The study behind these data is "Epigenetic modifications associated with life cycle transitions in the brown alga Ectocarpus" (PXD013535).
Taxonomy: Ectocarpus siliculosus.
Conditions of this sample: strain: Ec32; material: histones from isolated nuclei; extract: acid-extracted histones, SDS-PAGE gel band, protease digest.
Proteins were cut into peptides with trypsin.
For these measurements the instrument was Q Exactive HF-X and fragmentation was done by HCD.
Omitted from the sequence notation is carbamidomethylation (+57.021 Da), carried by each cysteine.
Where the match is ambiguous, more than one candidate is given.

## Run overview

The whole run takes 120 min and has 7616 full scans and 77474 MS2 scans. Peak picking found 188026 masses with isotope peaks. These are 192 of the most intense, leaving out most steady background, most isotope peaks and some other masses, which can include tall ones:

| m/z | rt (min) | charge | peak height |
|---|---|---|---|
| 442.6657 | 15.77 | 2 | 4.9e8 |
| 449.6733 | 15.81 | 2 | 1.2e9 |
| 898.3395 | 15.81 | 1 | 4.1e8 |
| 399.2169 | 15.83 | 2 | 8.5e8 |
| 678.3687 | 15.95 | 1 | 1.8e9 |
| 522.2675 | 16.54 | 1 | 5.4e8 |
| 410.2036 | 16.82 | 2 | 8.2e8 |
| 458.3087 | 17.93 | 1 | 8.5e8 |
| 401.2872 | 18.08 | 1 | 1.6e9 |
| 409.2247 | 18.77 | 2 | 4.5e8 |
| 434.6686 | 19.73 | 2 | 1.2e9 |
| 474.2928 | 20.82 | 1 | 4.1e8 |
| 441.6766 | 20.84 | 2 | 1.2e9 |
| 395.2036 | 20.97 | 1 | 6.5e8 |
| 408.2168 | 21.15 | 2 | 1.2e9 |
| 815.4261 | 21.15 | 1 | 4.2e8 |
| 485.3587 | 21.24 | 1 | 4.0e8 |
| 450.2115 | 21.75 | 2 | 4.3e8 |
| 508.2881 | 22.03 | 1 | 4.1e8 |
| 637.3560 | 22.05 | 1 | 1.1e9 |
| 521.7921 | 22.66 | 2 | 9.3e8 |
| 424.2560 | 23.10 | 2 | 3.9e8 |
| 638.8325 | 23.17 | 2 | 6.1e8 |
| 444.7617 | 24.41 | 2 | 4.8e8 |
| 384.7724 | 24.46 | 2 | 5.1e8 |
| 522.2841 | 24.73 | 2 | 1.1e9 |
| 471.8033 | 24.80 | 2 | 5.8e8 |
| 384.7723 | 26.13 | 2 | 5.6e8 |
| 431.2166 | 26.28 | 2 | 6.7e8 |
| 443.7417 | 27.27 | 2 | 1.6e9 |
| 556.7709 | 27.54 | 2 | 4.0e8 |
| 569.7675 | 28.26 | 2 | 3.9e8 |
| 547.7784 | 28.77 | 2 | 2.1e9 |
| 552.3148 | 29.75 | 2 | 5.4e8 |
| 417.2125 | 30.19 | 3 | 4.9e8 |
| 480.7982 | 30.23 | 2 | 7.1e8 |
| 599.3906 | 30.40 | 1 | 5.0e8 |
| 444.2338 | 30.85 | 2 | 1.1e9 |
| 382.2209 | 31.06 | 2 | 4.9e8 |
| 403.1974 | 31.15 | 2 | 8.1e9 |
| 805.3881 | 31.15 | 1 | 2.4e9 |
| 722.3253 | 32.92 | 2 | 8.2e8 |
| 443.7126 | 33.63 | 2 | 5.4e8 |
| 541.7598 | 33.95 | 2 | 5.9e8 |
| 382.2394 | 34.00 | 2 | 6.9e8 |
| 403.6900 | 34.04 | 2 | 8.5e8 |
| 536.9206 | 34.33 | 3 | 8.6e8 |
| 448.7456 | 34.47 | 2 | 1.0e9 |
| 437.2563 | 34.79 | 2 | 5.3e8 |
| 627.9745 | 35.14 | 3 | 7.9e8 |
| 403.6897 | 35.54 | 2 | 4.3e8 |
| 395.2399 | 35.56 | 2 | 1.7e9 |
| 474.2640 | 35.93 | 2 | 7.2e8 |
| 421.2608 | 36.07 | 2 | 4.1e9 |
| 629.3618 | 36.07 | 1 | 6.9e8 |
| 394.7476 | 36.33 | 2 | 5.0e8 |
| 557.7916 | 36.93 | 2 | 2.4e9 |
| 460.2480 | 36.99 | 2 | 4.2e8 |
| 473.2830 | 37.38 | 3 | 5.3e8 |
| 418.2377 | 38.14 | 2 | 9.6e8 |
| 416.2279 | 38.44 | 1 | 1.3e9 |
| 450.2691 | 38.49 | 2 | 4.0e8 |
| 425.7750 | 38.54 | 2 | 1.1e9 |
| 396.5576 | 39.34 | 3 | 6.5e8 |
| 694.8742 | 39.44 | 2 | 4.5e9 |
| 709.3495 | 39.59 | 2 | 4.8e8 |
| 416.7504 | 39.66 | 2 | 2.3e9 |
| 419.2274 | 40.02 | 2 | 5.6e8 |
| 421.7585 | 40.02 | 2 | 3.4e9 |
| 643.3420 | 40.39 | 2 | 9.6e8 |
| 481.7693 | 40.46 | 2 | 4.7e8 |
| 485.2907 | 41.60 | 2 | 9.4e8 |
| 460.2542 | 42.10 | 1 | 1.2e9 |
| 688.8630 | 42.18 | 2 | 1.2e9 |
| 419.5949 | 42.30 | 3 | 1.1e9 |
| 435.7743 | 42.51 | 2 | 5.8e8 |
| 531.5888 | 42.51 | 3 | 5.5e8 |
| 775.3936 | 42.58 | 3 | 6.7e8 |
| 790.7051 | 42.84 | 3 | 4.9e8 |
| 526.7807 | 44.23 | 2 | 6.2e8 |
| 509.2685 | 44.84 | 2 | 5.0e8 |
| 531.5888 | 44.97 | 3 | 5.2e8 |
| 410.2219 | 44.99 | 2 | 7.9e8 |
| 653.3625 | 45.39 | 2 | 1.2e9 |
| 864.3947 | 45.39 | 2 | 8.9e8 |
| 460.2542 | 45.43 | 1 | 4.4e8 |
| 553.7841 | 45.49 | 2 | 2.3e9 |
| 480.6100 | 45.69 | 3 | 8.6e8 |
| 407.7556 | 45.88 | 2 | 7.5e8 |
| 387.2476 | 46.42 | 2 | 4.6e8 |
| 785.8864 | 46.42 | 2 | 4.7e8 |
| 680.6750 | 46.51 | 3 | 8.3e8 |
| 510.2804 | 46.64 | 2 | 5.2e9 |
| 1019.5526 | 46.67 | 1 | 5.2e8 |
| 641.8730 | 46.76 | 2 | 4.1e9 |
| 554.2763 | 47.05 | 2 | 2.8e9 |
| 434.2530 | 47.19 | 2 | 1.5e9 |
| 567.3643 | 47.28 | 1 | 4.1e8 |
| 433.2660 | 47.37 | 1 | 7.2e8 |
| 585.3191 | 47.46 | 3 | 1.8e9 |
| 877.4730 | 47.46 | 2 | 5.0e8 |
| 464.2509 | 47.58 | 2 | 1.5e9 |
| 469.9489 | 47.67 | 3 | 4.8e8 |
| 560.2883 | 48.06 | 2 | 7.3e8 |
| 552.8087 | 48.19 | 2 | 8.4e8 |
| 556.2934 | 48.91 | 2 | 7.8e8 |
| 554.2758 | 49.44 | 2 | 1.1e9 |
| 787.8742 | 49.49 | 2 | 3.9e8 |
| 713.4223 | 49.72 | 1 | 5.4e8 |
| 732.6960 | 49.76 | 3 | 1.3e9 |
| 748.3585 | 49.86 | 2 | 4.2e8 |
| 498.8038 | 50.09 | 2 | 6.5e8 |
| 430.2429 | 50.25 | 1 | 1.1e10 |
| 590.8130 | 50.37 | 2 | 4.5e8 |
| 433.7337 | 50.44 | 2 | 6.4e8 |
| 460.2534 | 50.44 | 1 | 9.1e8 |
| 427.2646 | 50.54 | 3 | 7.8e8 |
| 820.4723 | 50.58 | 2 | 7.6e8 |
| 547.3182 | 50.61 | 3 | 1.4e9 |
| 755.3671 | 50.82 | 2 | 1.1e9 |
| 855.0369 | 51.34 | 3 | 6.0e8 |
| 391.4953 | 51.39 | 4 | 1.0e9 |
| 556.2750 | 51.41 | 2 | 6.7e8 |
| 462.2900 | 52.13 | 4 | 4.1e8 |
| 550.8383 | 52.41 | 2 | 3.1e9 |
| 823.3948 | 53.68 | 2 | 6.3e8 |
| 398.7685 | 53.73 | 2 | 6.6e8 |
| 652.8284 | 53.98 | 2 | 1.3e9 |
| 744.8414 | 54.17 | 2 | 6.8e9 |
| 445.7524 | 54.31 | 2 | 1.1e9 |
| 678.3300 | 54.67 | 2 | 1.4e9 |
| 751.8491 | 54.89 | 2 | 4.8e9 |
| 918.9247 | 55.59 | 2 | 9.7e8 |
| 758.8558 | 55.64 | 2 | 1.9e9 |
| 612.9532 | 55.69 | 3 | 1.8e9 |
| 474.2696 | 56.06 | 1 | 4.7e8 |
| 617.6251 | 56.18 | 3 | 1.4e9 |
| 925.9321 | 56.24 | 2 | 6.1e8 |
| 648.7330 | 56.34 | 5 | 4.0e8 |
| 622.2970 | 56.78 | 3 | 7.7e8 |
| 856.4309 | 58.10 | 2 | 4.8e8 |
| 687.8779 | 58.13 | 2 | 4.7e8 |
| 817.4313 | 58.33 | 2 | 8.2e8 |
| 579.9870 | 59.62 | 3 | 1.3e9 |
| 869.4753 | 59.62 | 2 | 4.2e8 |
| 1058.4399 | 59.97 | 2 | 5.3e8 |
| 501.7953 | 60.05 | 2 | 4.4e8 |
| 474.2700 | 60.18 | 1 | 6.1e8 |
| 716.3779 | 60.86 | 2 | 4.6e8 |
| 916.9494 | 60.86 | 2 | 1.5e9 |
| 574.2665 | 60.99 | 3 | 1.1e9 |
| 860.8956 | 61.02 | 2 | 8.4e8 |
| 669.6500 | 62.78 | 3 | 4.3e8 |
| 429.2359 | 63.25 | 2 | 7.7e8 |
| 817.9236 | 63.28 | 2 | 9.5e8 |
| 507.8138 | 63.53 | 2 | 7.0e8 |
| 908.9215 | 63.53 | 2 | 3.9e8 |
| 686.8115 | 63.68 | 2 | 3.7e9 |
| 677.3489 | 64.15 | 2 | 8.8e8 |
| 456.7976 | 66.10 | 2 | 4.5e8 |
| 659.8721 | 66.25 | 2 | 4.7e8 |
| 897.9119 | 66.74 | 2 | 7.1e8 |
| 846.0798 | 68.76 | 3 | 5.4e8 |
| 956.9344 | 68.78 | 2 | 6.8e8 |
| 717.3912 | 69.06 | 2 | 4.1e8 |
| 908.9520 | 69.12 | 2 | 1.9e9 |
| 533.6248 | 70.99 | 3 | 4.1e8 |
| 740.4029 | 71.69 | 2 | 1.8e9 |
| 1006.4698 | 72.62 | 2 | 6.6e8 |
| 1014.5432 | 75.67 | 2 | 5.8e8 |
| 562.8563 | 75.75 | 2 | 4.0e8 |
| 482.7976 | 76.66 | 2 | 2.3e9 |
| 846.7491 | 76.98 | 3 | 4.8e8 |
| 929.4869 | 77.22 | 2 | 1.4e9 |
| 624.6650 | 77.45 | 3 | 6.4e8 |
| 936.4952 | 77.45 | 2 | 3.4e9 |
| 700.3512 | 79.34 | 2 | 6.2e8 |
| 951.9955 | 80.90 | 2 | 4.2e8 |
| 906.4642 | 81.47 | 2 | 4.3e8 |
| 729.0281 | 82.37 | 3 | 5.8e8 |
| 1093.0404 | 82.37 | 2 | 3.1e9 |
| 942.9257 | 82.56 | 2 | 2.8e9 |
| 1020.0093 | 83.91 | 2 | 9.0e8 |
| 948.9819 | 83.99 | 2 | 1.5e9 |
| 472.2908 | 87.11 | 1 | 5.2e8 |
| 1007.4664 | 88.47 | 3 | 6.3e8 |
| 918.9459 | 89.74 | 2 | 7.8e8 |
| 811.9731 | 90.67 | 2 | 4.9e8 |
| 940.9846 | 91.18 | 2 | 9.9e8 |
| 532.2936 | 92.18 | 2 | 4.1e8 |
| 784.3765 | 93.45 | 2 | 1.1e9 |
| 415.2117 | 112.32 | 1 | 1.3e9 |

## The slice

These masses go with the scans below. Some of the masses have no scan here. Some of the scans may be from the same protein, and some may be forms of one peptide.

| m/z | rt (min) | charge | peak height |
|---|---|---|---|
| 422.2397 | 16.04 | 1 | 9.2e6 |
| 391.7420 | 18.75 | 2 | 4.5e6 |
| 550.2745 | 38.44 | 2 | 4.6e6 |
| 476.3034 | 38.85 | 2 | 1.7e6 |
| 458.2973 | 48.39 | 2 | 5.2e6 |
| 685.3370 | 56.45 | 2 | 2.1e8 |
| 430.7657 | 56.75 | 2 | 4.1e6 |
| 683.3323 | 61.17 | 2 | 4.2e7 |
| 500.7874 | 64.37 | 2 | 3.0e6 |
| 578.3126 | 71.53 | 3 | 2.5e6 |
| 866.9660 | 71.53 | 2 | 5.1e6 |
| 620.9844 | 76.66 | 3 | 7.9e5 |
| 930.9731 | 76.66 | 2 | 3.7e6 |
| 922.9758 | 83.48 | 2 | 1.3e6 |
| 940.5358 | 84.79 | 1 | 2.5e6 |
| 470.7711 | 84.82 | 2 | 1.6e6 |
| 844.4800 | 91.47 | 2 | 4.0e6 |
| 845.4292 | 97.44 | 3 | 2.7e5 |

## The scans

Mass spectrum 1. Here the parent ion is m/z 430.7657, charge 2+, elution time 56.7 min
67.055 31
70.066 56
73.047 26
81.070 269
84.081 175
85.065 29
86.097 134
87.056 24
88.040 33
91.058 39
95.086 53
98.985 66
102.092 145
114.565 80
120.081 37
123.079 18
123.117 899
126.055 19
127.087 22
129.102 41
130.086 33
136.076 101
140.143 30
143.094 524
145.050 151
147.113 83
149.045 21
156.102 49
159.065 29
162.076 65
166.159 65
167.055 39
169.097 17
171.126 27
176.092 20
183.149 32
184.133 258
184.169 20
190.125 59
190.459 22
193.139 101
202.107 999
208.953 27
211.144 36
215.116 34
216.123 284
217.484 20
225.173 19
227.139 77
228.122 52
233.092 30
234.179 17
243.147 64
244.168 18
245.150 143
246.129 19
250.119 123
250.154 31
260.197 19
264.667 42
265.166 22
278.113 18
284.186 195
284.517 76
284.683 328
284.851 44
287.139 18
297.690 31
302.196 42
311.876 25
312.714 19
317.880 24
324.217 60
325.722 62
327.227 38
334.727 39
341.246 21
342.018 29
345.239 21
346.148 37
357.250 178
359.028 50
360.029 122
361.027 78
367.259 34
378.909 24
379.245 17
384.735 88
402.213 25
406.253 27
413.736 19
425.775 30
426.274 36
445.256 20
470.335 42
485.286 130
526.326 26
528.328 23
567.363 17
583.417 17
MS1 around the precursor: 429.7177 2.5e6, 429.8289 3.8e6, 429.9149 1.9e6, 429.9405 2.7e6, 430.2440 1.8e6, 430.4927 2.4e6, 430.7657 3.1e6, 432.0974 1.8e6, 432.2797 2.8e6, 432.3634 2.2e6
Assignments:
147.113 y1+ +K
260.197 y2+ +L
357.250 y3+ +P
470.335 y4+ +I
583.417 y5+ +L
278.113 b2+ +NY
129.102 y1-H2O+
130.086 y1-NH3+
87.056 a1+
250.119 a2+
70.066 imm P
84.081 imm K-NH3
86.097 imm L/I
136.076 imm Y
What it could be: {"NYLIPLK": "90%"}
From: Large ribosomal subunit protein bL9c (rpl9, D1J712)

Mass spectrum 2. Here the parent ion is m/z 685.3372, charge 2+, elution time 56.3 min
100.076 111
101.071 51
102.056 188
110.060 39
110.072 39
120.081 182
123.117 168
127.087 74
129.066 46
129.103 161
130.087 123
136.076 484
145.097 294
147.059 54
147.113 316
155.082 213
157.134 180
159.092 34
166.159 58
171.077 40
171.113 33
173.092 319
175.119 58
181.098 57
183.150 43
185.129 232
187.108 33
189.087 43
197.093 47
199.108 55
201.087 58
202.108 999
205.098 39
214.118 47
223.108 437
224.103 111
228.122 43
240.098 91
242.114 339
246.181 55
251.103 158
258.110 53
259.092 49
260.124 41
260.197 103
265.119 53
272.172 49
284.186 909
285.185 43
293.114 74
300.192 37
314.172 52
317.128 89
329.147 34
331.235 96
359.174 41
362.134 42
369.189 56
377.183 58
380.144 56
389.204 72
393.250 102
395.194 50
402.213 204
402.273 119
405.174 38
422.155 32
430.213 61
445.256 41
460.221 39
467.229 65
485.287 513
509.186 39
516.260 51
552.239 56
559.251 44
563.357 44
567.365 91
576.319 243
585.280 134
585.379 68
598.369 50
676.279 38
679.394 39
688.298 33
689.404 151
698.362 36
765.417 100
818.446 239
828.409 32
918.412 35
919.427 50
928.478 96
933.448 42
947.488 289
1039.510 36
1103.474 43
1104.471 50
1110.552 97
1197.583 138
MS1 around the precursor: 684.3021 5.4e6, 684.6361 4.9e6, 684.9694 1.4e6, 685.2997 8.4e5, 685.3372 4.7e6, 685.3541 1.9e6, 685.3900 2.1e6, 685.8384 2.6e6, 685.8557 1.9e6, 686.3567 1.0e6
Assignments:
147.113 y1+ +K
246.181 y2+ +V
1039.510 y9+
1110.552 y10+ +A
189.087 b2+ +TS
260.124 b3+ +A
129.103 y1-H2O+
130.087 y1-NH3+
171.077 b2-H2O+
242.114 b3-H2O+
136.076 imm Y
What it could be: {"TSAASPLM[Oxidation]AYDVK": "50%"}
From: Ferredoxin (Esi_0085_0023, D7G7R1), if the peptide is right

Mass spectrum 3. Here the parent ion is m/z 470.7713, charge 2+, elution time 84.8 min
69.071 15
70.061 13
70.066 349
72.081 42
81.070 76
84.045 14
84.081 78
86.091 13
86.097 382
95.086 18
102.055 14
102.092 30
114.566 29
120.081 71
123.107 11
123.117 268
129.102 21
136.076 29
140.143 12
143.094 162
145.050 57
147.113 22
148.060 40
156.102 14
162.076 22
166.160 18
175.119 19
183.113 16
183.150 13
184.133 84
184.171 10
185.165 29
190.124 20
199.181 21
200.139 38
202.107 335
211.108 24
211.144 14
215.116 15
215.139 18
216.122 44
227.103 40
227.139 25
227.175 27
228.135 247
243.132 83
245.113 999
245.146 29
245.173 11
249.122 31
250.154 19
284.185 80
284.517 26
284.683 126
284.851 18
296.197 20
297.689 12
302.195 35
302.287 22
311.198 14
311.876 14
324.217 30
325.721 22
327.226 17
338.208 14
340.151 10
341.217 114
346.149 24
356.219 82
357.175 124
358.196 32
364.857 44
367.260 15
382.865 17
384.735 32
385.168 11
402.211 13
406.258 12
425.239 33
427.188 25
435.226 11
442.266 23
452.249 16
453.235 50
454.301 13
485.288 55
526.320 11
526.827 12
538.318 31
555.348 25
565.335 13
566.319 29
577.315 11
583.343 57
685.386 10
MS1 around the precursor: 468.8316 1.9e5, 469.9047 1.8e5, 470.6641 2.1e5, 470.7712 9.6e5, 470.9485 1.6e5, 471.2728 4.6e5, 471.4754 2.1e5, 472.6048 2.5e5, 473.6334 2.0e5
Assignments:
148.060 y1+ +E
245.113 y2+ +P
358.196 y3+ +L
228.135 b2+ +IN
341.217 b3+ +L
583.343 b5+ +EI
227.103 y2-H2O+
211.108 b2-NH3+
452.249 b4-H2O+
453.235 b4-NH3+
565.335 b5-H2O+
566.319 b5-NH3+
200.139 a2+
555.348 a5+
183.150 internal LP-CO
199.181 internal IL-CO
211.144 internal LP
215.139 internal LE-CO
227.175 internal IL
243.132 internal LE
338.208 internal LEI-H2O
356.219 internal LEI
357.175 internal NLE
70.066 imm P
84.045 imm E-H2O
86.097 imm L/I
102.055 imm E
What it could be: {"INLEILPE": "95%"}
From: Large ribosomal subunit protein bL9c (rpl9, D1J712)

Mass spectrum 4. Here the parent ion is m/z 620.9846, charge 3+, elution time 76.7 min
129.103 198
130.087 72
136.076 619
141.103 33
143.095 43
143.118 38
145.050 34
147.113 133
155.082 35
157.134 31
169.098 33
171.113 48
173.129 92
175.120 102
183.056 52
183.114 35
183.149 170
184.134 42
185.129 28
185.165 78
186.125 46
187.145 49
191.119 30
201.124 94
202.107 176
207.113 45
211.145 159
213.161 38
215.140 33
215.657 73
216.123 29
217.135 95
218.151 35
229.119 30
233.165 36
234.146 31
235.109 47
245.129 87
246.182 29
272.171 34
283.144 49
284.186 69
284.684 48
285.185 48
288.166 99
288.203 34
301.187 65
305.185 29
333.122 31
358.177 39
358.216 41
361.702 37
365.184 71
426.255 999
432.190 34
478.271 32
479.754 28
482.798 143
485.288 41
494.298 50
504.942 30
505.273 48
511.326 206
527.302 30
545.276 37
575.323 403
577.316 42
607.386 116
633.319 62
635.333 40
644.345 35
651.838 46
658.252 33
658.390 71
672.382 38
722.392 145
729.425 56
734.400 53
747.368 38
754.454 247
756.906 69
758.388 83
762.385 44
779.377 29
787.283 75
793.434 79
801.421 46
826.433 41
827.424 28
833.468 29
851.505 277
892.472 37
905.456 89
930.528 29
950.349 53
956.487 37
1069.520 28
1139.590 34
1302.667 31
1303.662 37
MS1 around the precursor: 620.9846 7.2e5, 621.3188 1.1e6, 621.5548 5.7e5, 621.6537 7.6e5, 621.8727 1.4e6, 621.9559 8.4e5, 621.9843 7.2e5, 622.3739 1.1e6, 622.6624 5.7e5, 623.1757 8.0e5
Assignments:
147.113 y1+ +K
218.151 y2+ +A
365.184 y3+ +M[Oxidation]
478.271 y4+ +I
575.323 y5+ +P
288.166 y5++
722.392 y6+ +F
361.702 y6++
793.434 y7+ +A
956.487 y8+ +Y
213.161 b2+ +IV
545.276 b5+ +GQM[Oxidation]
644.345 b6+ +V
758.388 b8+ +GG
905.456 b9+ +F
129.103 y1-H2O+
130.087 y1-NH3+
201.124 y2-NH3+
301.187 y3-CH4SO+
511.326 y5-CH4SO+
658.390 y6-CH4SO+
185.165 a2+
333.122 internal GQM[Oxidation]
358.216 internal FPI
432.190 internal VGQM[Oxidation]
136.076 imm Y
What it could be: {"IVGQM[Oxidation]VGGFYAFPIM[Oxidation]AK": "99%"}
From: Uncharacterized protein (Esi_0088_0015, D7G8A1)

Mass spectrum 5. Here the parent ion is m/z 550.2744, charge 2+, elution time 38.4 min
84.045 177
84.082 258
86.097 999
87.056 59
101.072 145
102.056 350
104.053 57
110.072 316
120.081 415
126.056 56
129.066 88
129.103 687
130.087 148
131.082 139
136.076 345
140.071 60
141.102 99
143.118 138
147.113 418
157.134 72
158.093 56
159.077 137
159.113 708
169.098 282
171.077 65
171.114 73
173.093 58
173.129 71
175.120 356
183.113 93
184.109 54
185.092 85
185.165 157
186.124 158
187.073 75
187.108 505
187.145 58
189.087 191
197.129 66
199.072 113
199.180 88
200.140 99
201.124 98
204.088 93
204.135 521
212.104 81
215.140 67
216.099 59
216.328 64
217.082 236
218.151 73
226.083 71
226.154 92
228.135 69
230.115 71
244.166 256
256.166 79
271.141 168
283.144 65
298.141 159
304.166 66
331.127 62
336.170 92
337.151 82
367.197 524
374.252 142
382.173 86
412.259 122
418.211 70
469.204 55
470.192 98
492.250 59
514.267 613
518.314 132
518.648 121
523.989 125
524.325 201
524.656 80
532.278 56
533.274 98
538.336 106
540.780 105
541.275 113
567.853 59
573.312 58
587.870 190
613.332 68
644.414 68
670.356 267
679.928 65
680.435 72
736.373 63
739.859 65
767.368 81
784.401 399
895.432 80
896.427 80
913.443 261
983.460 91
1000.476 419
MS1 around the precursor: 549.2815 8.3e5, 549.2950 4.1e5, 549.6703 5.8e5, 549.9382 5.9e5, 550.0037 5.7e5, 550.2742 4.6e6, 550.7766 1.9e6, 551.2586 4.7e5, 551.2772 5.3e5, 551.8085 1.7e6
Assignments:
147.113 y1+ +K
204.135 y2+ +G
367.197 y3+ +Y
514.267 y4+ +F
613.332 y5+ +V
670.356 y6+ +G
784.401 y7+ +N
913.443 y8+ +E
1000.476 y9+ +S
187.108 b2+ +VS
129.103 y1-H2O+
130.087 y1-NH3+
186.124 y2-H2O+
767.368 y7-NH3+
895.432 y8-H2O+
169.098 b2-H2O+
298.141 b3-H2O+
469.204 b5-H2O+
470.192 b5-NH3+
159.113 a2+
541.275 prec-H2O++
189.087 internal SE-CO
199.072 internal SE-H2O
217.082 internal SE
271.141 internal NGV
304.166 internal GVF
331.127 internal SEN
418.211 internal NGVF
84.045 imm E-H2O
84.082 imm K-NH3
87.056 imm N
102.056 imm E
120.081 imm F
136.076 imm Y
What it could be: {"VSENGVFYGK": "99%"}
From: Large ribosomal subunit protein bL9c (rpl9, D1J712)

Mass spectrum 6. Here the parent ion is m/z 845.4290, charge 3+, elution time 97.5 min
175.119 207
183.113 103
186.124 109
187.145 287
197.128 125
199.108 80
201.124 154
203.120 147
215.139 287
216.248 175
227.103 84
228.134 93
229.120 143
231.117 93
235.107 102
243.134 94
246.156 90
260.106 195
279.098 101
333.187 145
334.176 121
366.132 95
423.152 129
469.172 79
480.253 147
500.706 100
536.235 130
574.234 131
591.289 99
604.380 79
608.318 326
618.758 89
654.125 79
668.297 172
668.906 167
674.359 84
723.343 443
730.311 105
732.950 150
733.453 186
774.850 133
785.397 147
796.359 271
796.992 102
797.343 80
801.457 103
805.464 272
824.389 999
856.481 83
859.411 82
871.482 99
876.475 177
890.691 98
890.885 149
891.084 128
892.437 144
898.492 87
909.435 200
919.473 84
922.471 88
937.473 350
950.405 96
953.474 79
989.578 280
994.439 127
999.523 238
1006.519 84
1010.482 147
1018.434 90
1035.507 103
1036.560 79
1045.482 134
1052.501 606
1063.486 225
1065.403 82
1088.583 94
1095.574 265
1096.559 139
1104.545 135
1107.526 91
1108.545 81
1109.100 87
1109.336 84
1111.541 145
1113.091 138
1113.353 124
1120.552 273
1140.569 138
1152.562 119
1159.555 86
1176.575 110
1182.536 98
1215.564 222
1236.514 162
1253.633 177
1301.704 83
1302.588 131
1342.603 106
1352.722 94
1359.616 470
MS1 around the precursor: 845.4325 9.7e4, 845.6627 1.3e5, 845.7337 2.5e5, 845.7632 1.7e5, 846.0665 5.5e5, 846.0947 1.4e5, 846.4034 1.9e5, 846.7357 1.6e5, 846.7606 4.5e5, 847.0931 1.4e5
Assignments: no ion series assigned
What it could be: unidentified

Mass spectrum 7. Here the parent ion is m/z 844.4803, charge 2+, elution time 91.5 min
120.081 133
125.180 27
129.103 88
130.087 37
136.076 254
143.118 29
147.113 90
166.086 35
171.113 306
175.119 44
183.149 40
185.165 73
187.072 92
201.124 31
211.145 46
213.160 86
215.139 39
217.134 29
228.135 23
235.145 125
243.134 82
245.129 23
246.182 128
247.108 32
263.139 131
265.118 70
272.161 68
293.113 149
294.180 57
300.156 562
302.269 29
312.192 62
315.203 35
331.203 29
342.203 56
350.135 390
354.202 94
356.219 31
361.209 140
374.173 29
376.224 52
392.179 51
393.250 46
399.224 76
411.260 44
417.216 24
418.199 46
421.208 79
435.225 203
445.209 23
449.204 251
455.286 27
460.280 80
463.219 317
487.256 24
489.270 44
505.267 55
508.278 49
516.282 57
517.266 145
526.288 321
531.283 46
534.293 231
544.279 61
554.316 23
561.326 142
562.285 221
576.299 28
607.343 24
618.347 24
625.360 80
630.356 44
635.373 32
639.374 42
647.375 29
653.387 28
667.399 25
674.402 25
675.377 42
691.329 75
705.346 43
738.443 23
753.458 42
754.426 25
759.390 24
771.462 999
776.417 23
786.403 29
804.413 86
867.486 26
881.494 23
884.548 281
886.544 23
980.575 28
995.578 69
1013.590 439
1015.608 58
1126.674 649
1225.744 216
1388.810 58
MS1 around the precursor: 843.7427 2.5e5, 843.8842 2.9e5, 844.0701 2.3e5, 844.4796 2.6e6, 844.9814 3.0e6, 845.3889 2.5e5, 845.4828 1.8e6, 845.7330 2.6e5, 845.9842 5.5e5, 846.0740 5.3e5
Assignments:
147.113 y1+ +K
246.182 y2+ +V
361.209 y3+ +D
460.280 y4+ +V
561.326 y5+ +T
771.462 y7+ +PL
884.548 y8+ +I
1013.590 y9+ +E
1126.674 y10+ +I
1225.744 y11+ +V
1388.810 y12+ +Y
171.113 b2+ +LG
300.156 b3+ +E
463.219 b4+ +Y
562.285 b5+ +V
675.377 b6+ +I
804.413 b7+ +E
129.103 y1-H2O+
130.087 y1-NH3+
753.458 y7-H2O+
995.578 y9-H2O+
445.209 b4-H2O+
544.279 b5-H2O+
786.403 b7-H2O+
143.118 a2+
272.161 a3+
435.225 a4+
534.293 a5+
647.375 a6+
776.417 a7+
183.149 internal IP-CO
185.165 internal VI-CO
187.072 internal GE
201.124 internal TV
211.145 internal IP
213.160 internal VI
215.139 internal LT
235.145 internal YV-CO
243.134 internal IE
263.139 internal YV
265.118 internal EY-CO
293.113 internal EY
294.180 internal PLT-H2O
312.192 internal PLT
342.203 internal VIE
350.135 internal GEY
356.219 internal IEI
376.224 internal YVI
411.260 internal PLTV
449.204 internal GEYV
455.286 internal VIEI
505.267 internal EYVI
526.288 internal PLTVD
625.360 internal PLTVDV
136.076 imm Y
What it could be: {"LGEYVIEIPLTVDVK": "99%"}
From: Large ribosomal subunit protein bL9c (rpl9, D1J712)

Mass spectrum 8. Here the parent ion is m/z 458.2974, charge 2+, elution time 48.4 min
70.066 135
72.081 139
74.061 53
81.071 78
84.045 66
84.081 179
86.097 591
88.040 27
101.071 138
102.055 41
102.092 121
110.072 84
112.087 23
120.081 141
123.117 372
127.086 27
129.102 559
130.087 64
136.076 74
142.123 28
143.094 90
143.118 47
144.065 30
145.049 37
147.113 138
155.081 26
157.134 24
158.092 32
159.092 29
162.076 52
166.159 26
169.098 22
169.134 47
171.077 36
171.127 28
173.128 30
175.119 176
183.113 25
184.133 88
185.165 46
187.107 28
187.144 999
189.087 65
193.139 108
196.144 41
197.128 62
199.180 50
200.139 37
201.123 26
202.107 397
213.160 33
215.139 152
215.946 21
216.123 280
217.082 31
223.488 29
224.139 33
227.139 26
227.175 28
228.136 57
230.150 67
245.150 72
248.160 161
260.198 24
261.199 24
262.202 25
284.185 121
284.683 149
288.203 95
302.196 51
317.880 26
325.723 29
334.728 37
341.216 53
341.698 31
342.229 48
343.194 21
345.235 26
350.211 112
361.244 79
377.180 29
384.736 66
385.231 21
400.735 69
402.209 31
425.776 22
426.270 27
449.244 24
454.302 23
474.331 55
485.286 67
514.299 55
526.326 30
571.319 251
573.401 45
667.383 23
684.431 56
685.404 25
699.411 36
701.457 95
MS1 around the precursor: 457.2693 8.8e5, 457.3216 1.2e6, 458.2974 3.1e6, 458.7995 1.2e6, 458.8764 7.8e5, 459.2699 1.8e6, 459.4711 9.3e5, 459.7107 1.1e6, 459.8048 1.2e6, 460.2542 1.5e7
Assignments:
147.113 y1+ +K
248.160 y2+ +T
361.244 y3+ +L
474.331 y4+ +I
573.401 y5+ +V
701.457 y6+ +Q
215.139 b2+ +TI
343.194 b3+ +Q
129.102 y1-H2O+
130.087 y1-NH3+
230.150 y2-H2O+
684.431 y6-NH3+
342.229 y6-H2O++
197.128 b2-H2O+
74.061 a1+
187.144 a2+
341.216 internal IQV
454.302 internal IQVI
72.081 imm V
84.045 imm Q-NH3
84.081 imm K-NH3
86.097 imm L/I
101.071 imm Q
What it could be: {"TIQVILTK": "99%"}
From: Large ribosomal subunit protein bL9c (rpl9, D1J712)

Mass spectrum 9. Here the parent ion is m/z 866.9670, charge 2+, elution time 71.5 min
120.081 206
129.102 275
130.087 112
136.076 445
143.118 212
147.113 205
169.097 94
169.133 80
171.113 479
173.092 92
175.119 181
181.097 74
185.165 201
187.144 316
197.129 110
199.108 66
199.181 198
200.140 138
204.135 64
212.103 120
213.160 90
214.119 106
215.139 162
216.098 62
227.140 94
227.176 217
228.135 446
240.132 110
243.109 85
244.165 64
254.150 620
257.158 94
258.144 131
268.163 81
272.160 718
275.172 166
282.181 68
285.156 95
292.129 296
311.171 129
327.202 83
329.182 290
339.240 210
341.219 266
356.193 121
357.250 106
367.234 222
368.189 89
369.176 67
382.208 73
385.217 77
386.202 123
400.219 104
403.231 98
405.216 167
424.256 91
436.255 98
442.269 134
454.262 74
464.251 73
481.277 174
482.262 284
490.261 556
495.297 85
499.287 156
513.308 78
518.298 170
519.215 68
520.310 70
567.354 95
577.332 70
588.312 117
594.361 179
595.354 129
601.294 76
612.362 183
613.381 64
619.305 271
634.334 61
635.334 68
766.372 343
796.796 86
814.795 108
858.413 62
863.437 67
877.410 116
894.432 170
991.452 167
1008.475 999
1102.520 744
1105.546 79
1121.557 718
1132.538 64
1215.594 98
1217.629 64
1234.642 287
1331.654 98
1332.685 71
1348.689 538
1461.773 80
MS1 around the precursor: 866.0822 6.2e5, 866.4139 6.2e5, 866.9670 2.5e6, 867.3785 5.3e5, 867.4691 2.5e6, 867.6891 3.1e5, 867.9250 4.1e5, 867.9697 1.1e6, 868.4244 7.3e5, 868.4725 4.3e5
Assignments:
147.113 y1+ +K
275.172 y2+ +Q
403.231 y3+ +Q
490.261 y4+ +S
619.305 y5+ +E
766.372 y6+ +F
894.432 y7+ +Q
1008.475 y8+ +N
1121.557 y9+ +I
1234.642 y10+ +L
1348.689 y11+ +N
1461.773 y12+ +I
171.113 b2+ +VA
272.160 b3+ +T
499.287 b5+ +IN
129.102 y1-H2O+
130.087 y1-NH3+
258.144 y2-NH3+
385.217 y3-H2O+
386.202 y3-NH3+
601.294 y5-H2O+
877.410 y7-NH3+
991.452 y8-NH3+
1331.654 y11-NH3+
254.150 b3-H2O+
367.234 b4-H2O+
481.277 b5-H2O+
482.262 b5-NH3+
594.361 b6-H2O+
143.118 a2+
244.165 a3+
173.092 internal AT
187.144 internal TI-CO
197.129 internal TI-H2O
199.181 internal LI-CO
200.140 internal IN-CO
215.139 internal TI
216.098 internal SQ
227.176 internal LI
228.135 internal IN
243.109 internal NQ
311.171 internal TIN-H2O
329.182 internal TIN
341.219 internal INL
356.193 internal INQ
400.219 internal ATIN
442.269 internal TINL
120.081 imm F
What it could be: {"VATINLINQFESQQK": "99%"}
From: Large ribosomal subunit protein bL9c (rpl9, D1J712)

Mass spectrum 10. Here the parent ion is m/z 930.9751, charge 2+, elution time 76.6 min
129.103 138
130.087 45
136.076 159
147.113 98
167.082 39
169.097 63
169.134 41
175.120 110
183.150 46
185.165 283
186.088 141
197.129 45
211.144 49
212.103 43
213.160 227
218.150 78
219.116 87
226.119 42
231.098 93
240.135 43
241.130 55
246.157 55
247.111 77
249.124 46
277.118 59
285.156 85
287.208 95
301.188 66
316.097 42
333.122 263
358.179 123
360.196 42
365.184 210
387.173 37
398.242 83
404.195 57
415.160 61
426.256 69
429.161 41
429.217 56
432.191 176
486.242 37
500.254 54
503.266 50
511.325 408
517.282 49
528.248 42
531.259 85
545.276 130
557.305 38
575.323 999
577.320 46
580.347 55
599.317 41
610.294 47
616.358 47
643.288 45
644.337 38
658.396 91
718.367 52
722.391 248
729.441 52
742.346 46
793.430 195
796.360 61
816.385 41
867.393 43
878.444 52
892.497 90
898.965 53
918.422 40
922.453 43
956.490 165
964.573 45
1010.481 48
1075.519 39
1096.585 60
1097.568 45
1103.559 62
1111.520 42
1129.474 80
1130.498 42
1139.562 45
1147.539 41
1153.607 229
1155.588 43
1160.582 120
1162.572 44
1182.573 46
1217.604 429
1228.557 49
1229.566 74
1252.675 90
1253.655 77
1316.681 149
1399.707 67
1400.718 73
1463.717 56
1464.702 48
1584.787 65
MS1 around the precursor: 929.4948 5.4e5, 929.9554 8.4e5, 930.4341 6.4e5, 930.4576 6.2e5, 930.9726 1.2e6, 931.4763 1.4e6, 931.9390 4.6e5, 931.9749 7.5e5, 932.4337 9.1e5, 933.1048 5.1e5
The same neutral mass as scan 4, in a different charge state and at about the same time. Shared peaks include scan 4's b5+, y1+, y2+, y3+, y5+, y6+, y7+ and y8+.
Assignments:
147.113 y1+ +K
218.150 y2+ +A
365.184 y3+ +M[Oxidation]
575.323 y5+ +PI
722.391 y6+ +F
793.430 y7+ +A
956.490 y8+ +Y
1103.559 y9+ +F
1160.582 y10+ +G
1217.604 y11+ +G
1316.681 y12+ +V
1463.717 y13+ +M[Oxidation]
213.160 b2+ +IV
398.242 b4+ +GQ
545.276 b5+ +M[Oxidation]
1139.562 b11+
129.103 y1-H2O+
130.087 y1-NH3+
301.188 y3-CH4SO+
511.325 y5-CH4SO+
658.396 y6-CH4SO+
892.497 y8-CH4SO+
1096.585 y10-CH4SO+
1153.607 y11-CH4SO+
1252.675 y12-CH4SO+
1399.707 y13-CH4SO+
1584.787 y15-CH4SO+
816.385 y15-NH3++
528.248 b5-NH3+
580.347 b6-CH4SO+
185.165 a2+
517.282 a5+
922.453 prec-NH3++
183.150 internal PI-CO
186.088 internal GQ
211.144 internal PI
219.116 internal M[Oxidation]V-CO
247.111 internal M[Oxidation]V
285.156 internal VGQ
333.122 internal GQM[Oxidation]
358.179 internal PIM[Oxidation]
429.217 internal PIM[Oxidation]A
432.191 internal VGQM[Oxidation]
136.076 imm Y
1400.718 y13-CH4SO+ 13C
What it could be: {"IVGQM[Oxidation]VGGFYAFPIM[Oxidation]AK": "99%"}
From: Uncharacterized protein (Esi_0088_0015, D7G8A1)

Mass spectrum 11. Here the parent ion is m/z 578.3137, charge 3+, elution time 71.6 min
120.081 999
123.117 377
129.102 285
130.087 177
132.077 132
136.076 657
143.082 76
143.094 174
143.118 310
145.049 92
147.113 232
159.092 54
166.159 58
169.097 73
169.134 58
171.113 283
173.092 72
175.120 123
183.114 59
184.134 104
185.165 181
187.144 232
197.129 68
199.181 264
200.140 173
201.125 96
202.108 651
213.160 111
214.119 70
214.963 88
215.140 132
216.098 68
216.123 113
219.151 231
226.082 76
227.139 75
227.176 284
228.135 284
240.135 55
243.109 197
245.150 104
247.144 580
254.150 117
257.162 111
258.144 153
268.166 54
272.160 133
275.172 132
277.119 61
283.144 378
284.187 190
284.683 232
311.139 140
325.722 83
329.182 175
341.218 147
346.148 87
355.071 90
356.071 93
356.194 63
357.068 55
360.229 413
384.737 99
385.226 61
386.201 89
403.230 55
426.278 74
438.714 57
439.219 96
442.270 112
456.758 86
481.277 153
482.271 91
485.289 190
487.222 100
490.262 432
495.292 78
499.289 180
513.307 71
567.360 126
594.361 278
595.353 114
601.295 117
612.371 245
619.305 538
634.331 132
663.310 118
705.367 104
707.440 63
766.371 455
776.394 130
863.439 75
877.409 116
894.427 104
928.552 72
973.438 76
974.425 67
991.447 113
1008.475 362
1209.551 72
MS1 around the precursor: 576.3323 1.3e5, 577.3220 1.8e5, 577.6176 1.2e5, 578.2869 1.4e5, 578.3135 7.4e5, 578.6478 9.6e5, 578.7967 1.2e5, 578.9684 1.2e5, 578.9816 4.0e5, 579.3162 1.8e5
The same neutral mass as scan 9, in a different charge state and at about the same time. The peaks in common include that scan's y1+, y2+, y3+, y4+, y5+, y6+, y7+ and y8+.
Assignments:
147.113 y1+ +K
275.172 y2+ +Q
403.230 y3+ +Q
490.262 y4+ +S
619.305 y5+ +E
766.371 y6+ +F
894.427 y7+ +Q
1008.475 y8+ +N
171.113 b2+ +VA
272.160 b3+ +T
499.289 b5+ +IN
612.371 b6+ +L
129.102 y1-H2O+
130.087 y1-NH3+
257.162 y2-H2O+
258.144 y2-NH3+
386.201 y3-NH3+
601.295 y5-H2O+
877.409 y7-NH3+
438.714 y7-H2O++
991.447 y8-NH3+
254.150 b3-H2O+
481.277 b5-H2O+
594.361 b6-H2O+
707.440 b7-H2O+
143.118 a2+
329.182 internal TIN
341.218 internal INL
356.194 internal INQ
120.081 imm F
What it could be: {"VATINLINQFESQQK": "99%"}
From: Large ribosomal subunit protein bL9c (rpl9, D1J712)
Probably mixed in: YFVLDNGFLSHYEK (3+, m/z 577.95): b2+ 311.139, y3+ 439.219, y5+ 663.310, y6+ 776.394, y10+ 1209.551

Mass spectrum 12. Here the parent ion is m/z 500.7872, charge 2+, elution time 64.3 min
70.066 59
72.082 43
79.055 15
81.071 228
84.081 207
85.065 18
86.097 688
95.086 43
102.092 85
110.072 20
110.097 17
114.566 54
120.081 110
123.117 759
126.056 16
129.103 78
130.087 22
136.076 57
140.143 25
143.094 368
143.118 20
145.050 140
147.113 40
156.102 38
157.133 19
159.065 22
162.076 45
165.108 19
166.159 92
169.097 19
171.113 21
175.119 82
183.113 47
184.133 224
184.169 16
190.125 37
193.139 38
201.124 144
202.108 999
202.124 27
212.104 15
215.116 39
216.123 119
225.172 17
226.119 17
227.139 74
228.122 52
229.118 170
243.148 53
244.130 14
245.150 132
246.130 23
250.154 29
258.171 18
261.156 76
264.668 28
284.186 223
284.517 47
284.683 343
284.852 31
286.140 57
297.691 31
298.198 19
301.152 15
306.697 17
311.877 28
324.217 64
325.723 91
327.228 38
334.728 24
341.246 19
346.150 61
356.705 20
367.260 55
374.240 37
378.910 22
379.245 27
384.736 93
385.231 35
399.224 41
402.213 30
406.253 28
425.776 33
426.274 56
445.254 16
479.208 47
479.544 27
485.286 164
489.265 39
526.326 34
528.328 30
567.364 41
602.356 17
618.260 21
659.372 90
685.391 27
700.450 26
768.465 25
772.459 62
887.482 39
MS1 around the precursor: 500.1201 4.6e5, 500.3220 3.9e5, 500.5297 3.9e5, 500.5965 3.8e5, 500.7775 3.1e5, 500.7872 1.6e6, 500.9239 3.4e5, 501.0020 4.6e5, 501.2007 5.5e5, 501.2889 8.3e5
Assignments:
147.113 y1+ +K
261.156 y2+ +N
374.240 y3+ +L
489.265 y4+ +D
602.356 y5+ +I
659.372 y6+ +G
772.459 y7+ +L
887.482 y8+ +D
229.118 b2+ +ID
399.224 b4+ +LG
129.103 y1-H2O+
130.087 y1-NH3+
243.148 y2-H2O+
244.130 y2-NH3+
201.124 a2+
84.081 imm K-NH3
86.097 imm L/I
What it could be: {"IDLGIDLNK": "99%"}
From: Large ribosomal subunit protein bL9c (rpl9, D1J712)

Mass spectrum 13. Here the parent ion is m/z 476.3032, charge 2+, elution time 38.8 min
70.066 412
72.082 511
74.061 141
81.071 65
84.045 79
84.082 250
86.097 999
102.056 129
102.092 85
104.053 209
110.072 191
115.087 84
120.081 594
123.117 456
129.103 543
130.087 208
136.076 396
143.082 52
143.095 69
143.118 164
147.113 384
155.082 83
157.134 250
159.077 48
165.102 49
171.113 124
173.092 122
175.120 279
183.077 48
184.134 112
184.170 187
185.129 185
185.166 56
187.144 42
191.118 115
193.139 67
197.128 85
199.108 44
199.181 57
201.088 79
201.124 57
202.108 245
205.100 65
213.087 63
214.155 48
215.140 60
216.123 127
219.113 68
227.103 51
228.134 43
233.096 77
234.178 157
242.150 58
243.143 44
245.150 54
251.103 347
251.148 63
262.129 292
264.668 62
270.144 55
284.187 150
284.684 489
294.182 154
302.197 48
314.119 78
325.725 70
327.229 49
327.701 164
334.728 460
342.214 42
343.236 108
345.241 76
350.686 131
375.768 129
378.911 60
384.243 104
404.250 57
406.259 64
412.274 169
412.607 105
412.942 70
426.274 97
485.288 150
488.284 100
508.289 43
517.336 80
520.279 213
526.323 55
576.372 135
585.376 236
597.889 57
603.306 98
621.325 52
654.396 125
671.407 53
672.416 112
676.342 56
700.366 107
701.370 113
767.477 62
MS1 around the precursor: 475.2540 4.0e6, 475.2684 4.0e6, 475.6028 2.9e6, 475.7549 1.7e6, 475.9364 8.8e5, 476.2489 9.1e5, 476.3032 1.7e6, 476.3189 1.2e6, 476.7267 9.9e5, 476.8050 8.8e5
Assignments:
147.113 y1+ +K
404.250 y4+ +SAV
517.336 y5+ +L
654.396 y6+ +H
327.701 y6++
767.477 y7+ +I
384.243 y7++
185.129 b2+ +AL
129.103 y1-H2O+
130.087 y1-NH3+
157.134 a2+
72.082 imm V
84.082 imm K-NH3
86.097 imm L/I
110.072 imm H
What it could be: {"ALIHLSAVK": "99%"}
From: Uncharacterized protein (Esi_0088_0015, D7G8A1)

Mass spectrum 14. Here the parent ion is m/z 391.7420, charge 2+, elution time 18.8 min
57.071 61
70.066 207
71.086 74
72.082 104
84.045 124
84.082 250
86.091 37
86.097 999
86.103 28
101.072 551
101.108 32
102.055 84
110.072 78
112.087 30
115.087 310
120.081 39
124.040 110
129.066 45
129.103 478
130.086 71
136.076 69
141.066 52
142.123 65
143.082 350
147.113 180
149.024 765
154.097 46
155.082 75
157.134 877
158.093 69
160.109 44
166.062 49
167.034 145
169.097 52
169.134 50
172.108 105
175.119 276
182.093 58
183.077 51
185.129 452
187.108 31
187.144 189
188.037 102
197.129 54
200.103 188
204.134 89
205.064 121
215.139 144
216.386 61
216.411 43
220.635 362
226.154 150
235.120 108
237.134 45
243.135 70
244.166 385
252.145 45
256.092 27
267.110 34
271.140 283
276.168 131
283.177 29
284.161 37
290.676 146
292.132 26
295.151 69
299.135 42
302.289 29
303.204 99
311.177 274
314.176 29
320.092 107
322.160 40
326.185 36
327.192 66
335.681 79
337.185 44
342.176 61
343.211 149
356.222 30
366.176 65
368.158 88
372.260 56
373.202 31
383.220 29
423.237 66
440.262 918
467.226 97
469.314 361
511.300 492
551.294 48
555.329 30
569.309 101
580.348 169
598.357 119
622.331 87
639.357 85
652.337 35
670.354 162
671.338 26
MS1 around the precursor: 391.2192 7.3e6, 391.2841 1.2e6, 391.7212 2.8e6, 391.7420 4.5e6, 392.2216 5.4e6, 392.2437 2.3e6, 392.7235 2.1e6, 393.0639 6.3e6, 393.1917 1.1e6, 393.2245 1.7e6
Assignments:
147.113 y1+ +K
244.166 y2+ +P
372.260 y3+ +K
469.314 y4+ +P
598.357 y5+ +E
356.222 y6++ +L
185.129 b2+ +AL
129.103 y1-H2O+
130.086 y1-NH3+
226.154 y2-H2O+
580.348 y5-H2O+
290.676 y5-H2O++
157.134 a2+
70.066 imm P
84.045 imm E-H2O
84.082 imm K-NH3
86.097 imm L/I
101.108 imm K
102.055 imm E
What it could be: {"ALEPKPK": "99%"}
From: Uncharacterized protein (Esi_0088_0015, D7G8A1)
Probably mixed in: AAQAPPAR (2+, m/z 391.22): b2+ 143.082, y1+ 175.119, b3+ 271.140, b4+ 342.176, y3+ 343.211, y4+ 440.262, y5+ 511.300, y6+ 639.357

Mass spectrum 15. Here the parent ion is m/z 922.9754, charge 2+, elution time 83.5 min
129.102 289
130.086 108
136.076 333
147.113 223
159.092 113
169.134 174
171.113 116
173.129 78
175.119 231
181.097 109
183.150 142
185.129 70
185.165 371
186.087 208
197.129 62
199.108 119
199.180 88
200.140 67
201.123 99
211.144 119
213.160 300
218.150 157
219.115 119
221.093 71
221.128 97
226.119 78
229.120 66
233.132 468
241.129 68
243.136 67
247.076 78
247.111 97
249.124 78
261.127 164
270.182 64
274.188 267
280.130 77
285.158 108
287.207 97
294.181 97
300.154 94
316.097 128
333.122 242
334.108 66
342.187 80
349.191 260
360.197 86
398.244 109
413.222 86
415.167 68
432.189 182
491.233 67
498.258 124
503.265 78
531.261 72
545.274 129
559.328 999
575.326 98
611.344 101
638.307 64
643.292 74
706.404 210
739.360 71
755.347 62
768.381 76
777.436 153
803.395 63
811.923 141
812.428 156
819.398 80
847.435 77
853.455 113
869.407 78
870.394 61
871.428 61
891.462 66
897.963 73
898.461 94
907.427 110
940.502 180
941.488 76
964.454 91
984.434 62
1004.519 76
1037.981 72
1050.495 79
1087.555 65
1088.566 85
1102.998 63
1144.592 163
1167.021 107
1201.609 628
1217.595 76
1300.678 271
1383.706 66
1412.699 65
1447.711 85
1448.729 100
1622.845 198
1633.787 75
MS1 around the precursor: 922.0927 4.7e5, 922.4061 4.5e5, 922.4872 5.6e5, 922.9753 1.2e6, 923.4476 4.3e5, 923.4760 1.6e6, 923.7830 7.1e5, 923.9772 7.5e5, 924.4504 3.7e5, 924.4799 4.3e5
Compared with scan 4, the neutral mass is about 16.00 Da lighter. The peaks in common include scan 4's b2+, b5+, y1+ and y2+. Shifted by that mass: that scan's y3+ to 349.191, y5+ to 559.328, y6+ to 706.404, y7+ to 777.436, y8+ to 940.502.
Assignments:
147.113 y1+ +K
218.150 y2+ +A
349.191 y3+ +M
559.328 y5+ +PI
706.404 y6+ +F
777.436 y7+ +A
940.502 y8+ +Y
1144.592 y10+ +GF
1201.609 y11+ +G
1300.678 y12+ +V
1447.711 y13+ +M[Oxidation]
213.160 b2+ +IV
270.182 b3+ +G
398.244 b4+ +Q
545.274 b5+ +M[Oxidation]
129.102 y1-H2O+
130.086 y1-NH3+
200.140 y2-H2O+
201.123 y2-NH3+
1383.706 y13-CH4SO+
1004.519 b10-CH4SO+
185.165 a2+
285.158 internal VGQ
333.122 internal GQM[Oxidation]
342.187 internal PIM
413.222 internal PIMA
432.189 internal VGQM[Oxidation]
136.076 imm Y
What it could be: {"IVGQM[Oxidation]VGGFYAFPIMAK": "99%"}
From: Uncharacterized protein (Esi_0088_0015, D7G8A1)

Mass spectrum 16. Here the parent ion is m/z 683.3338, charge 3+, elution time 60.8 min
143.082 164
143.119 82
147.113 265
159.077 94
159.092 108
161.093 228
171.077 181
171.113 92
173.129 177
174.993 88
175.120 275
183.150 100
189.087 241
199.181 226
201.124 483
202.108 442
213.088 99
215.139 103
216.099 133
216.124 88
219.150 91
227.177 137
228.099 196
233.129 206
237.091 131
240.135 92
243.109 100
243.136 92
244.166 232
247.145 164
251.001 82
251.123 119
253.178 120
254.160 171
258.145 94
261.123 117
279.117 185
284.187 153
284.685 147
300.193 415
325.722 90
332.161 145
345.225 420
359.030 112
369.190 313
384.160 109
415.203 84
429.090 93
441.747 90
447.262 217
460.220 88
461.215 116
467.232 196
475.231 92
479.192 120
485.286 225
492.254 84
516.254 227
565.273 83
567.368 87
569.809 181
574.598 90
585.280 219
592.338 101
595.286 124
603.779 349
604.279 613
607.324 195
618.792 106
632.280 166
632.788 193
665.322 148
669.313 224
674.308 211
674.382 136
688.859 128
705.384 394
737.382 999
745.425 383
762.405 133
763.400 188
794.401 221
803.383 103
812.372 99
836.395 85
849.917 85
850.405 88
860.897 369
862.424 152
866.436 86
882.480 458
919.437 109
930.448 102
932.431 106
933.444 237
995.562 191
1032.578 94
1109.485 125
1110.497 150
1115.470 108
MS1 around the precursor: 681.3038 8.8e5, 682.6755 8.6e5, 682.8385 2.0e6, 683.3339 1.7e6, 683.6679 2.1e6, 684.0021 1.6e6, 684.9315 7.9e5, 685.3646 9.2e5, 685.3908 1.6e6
Assignments: no ion series assigned
What it could be: unknown

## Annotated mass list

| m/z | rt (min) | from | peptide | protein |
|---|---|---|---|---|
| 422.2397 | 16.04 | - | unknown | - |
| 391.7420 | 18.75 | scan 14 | ALEPKPK | Uncharacterized protein (D7G8A1) |
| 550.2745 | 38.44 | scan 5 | VSENGVFYGK | rpl9 |
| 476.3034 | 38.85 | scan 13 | ALIHLSAVK | Uncharacterized protein (D7G8A1) |
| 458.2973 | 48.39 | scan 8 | TIQVILTK | rpl9 |
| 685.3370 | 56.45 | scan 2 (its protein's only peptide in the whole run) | TSAASPLM[Oxidation]AYDVK (uncertain) | Ferredoxin (D7G7R1), if the peptide is right (rests on one peptide) |
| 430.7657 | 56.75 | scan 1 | NYLIPLK | rpl9 |
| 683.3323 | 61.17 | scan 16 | unknown | - |
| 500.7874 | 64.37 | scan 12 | IDLGIDLNK | rpl9 |
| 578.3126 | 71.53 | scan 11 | VATINLINQFESQQK | rpl9 |
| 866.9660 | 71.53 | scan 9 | VATINLINQFESQQK | rpl9 |
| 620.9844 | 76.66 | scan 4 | IVGQM[Oxidation]VGGFYAFPIM[Oxidation]AK | Uncharacterized protein (D7G8A1) |
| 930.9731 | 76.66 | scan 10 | IVGQM[Oxidation]VGGFYAFPIM[Oxidation]AK | Uncharacterized protein (D7G8A1) |
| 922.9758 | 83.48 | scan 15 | IVGQM[Oxidation]VGGFYAFPIMAK | Uncharacterized protein (D7G8A1) |
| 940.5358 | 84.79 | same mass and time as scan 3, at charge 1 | INLEILPE | rpl9 |
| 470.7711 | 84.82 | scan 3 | INLEILPE | rpl9 |
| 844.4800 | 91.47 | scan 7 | LGEYVIEIPLTVDVK | rpl9 |
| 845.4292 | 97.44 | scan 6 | unknown | - |

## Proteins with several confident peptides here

- Scans 1, 3, 5, 7, 8, 9, 11 and 12: 7 peptides of Large ribosomal subunit protein bL9c (rpl9, D1J712). These scans cover residues 5-12, 33-39, 43-57, 89-98, 112-120, 131-145 and 148-155 of its 155 residues.
- Scans 4, 10, 13, 14 and 15: 3 peptides of Uncharacterized protein (Esi_0088_0015, D7G8A1). These scans cover residues 80-96, 157-165 and 215-221 of its 225 residues.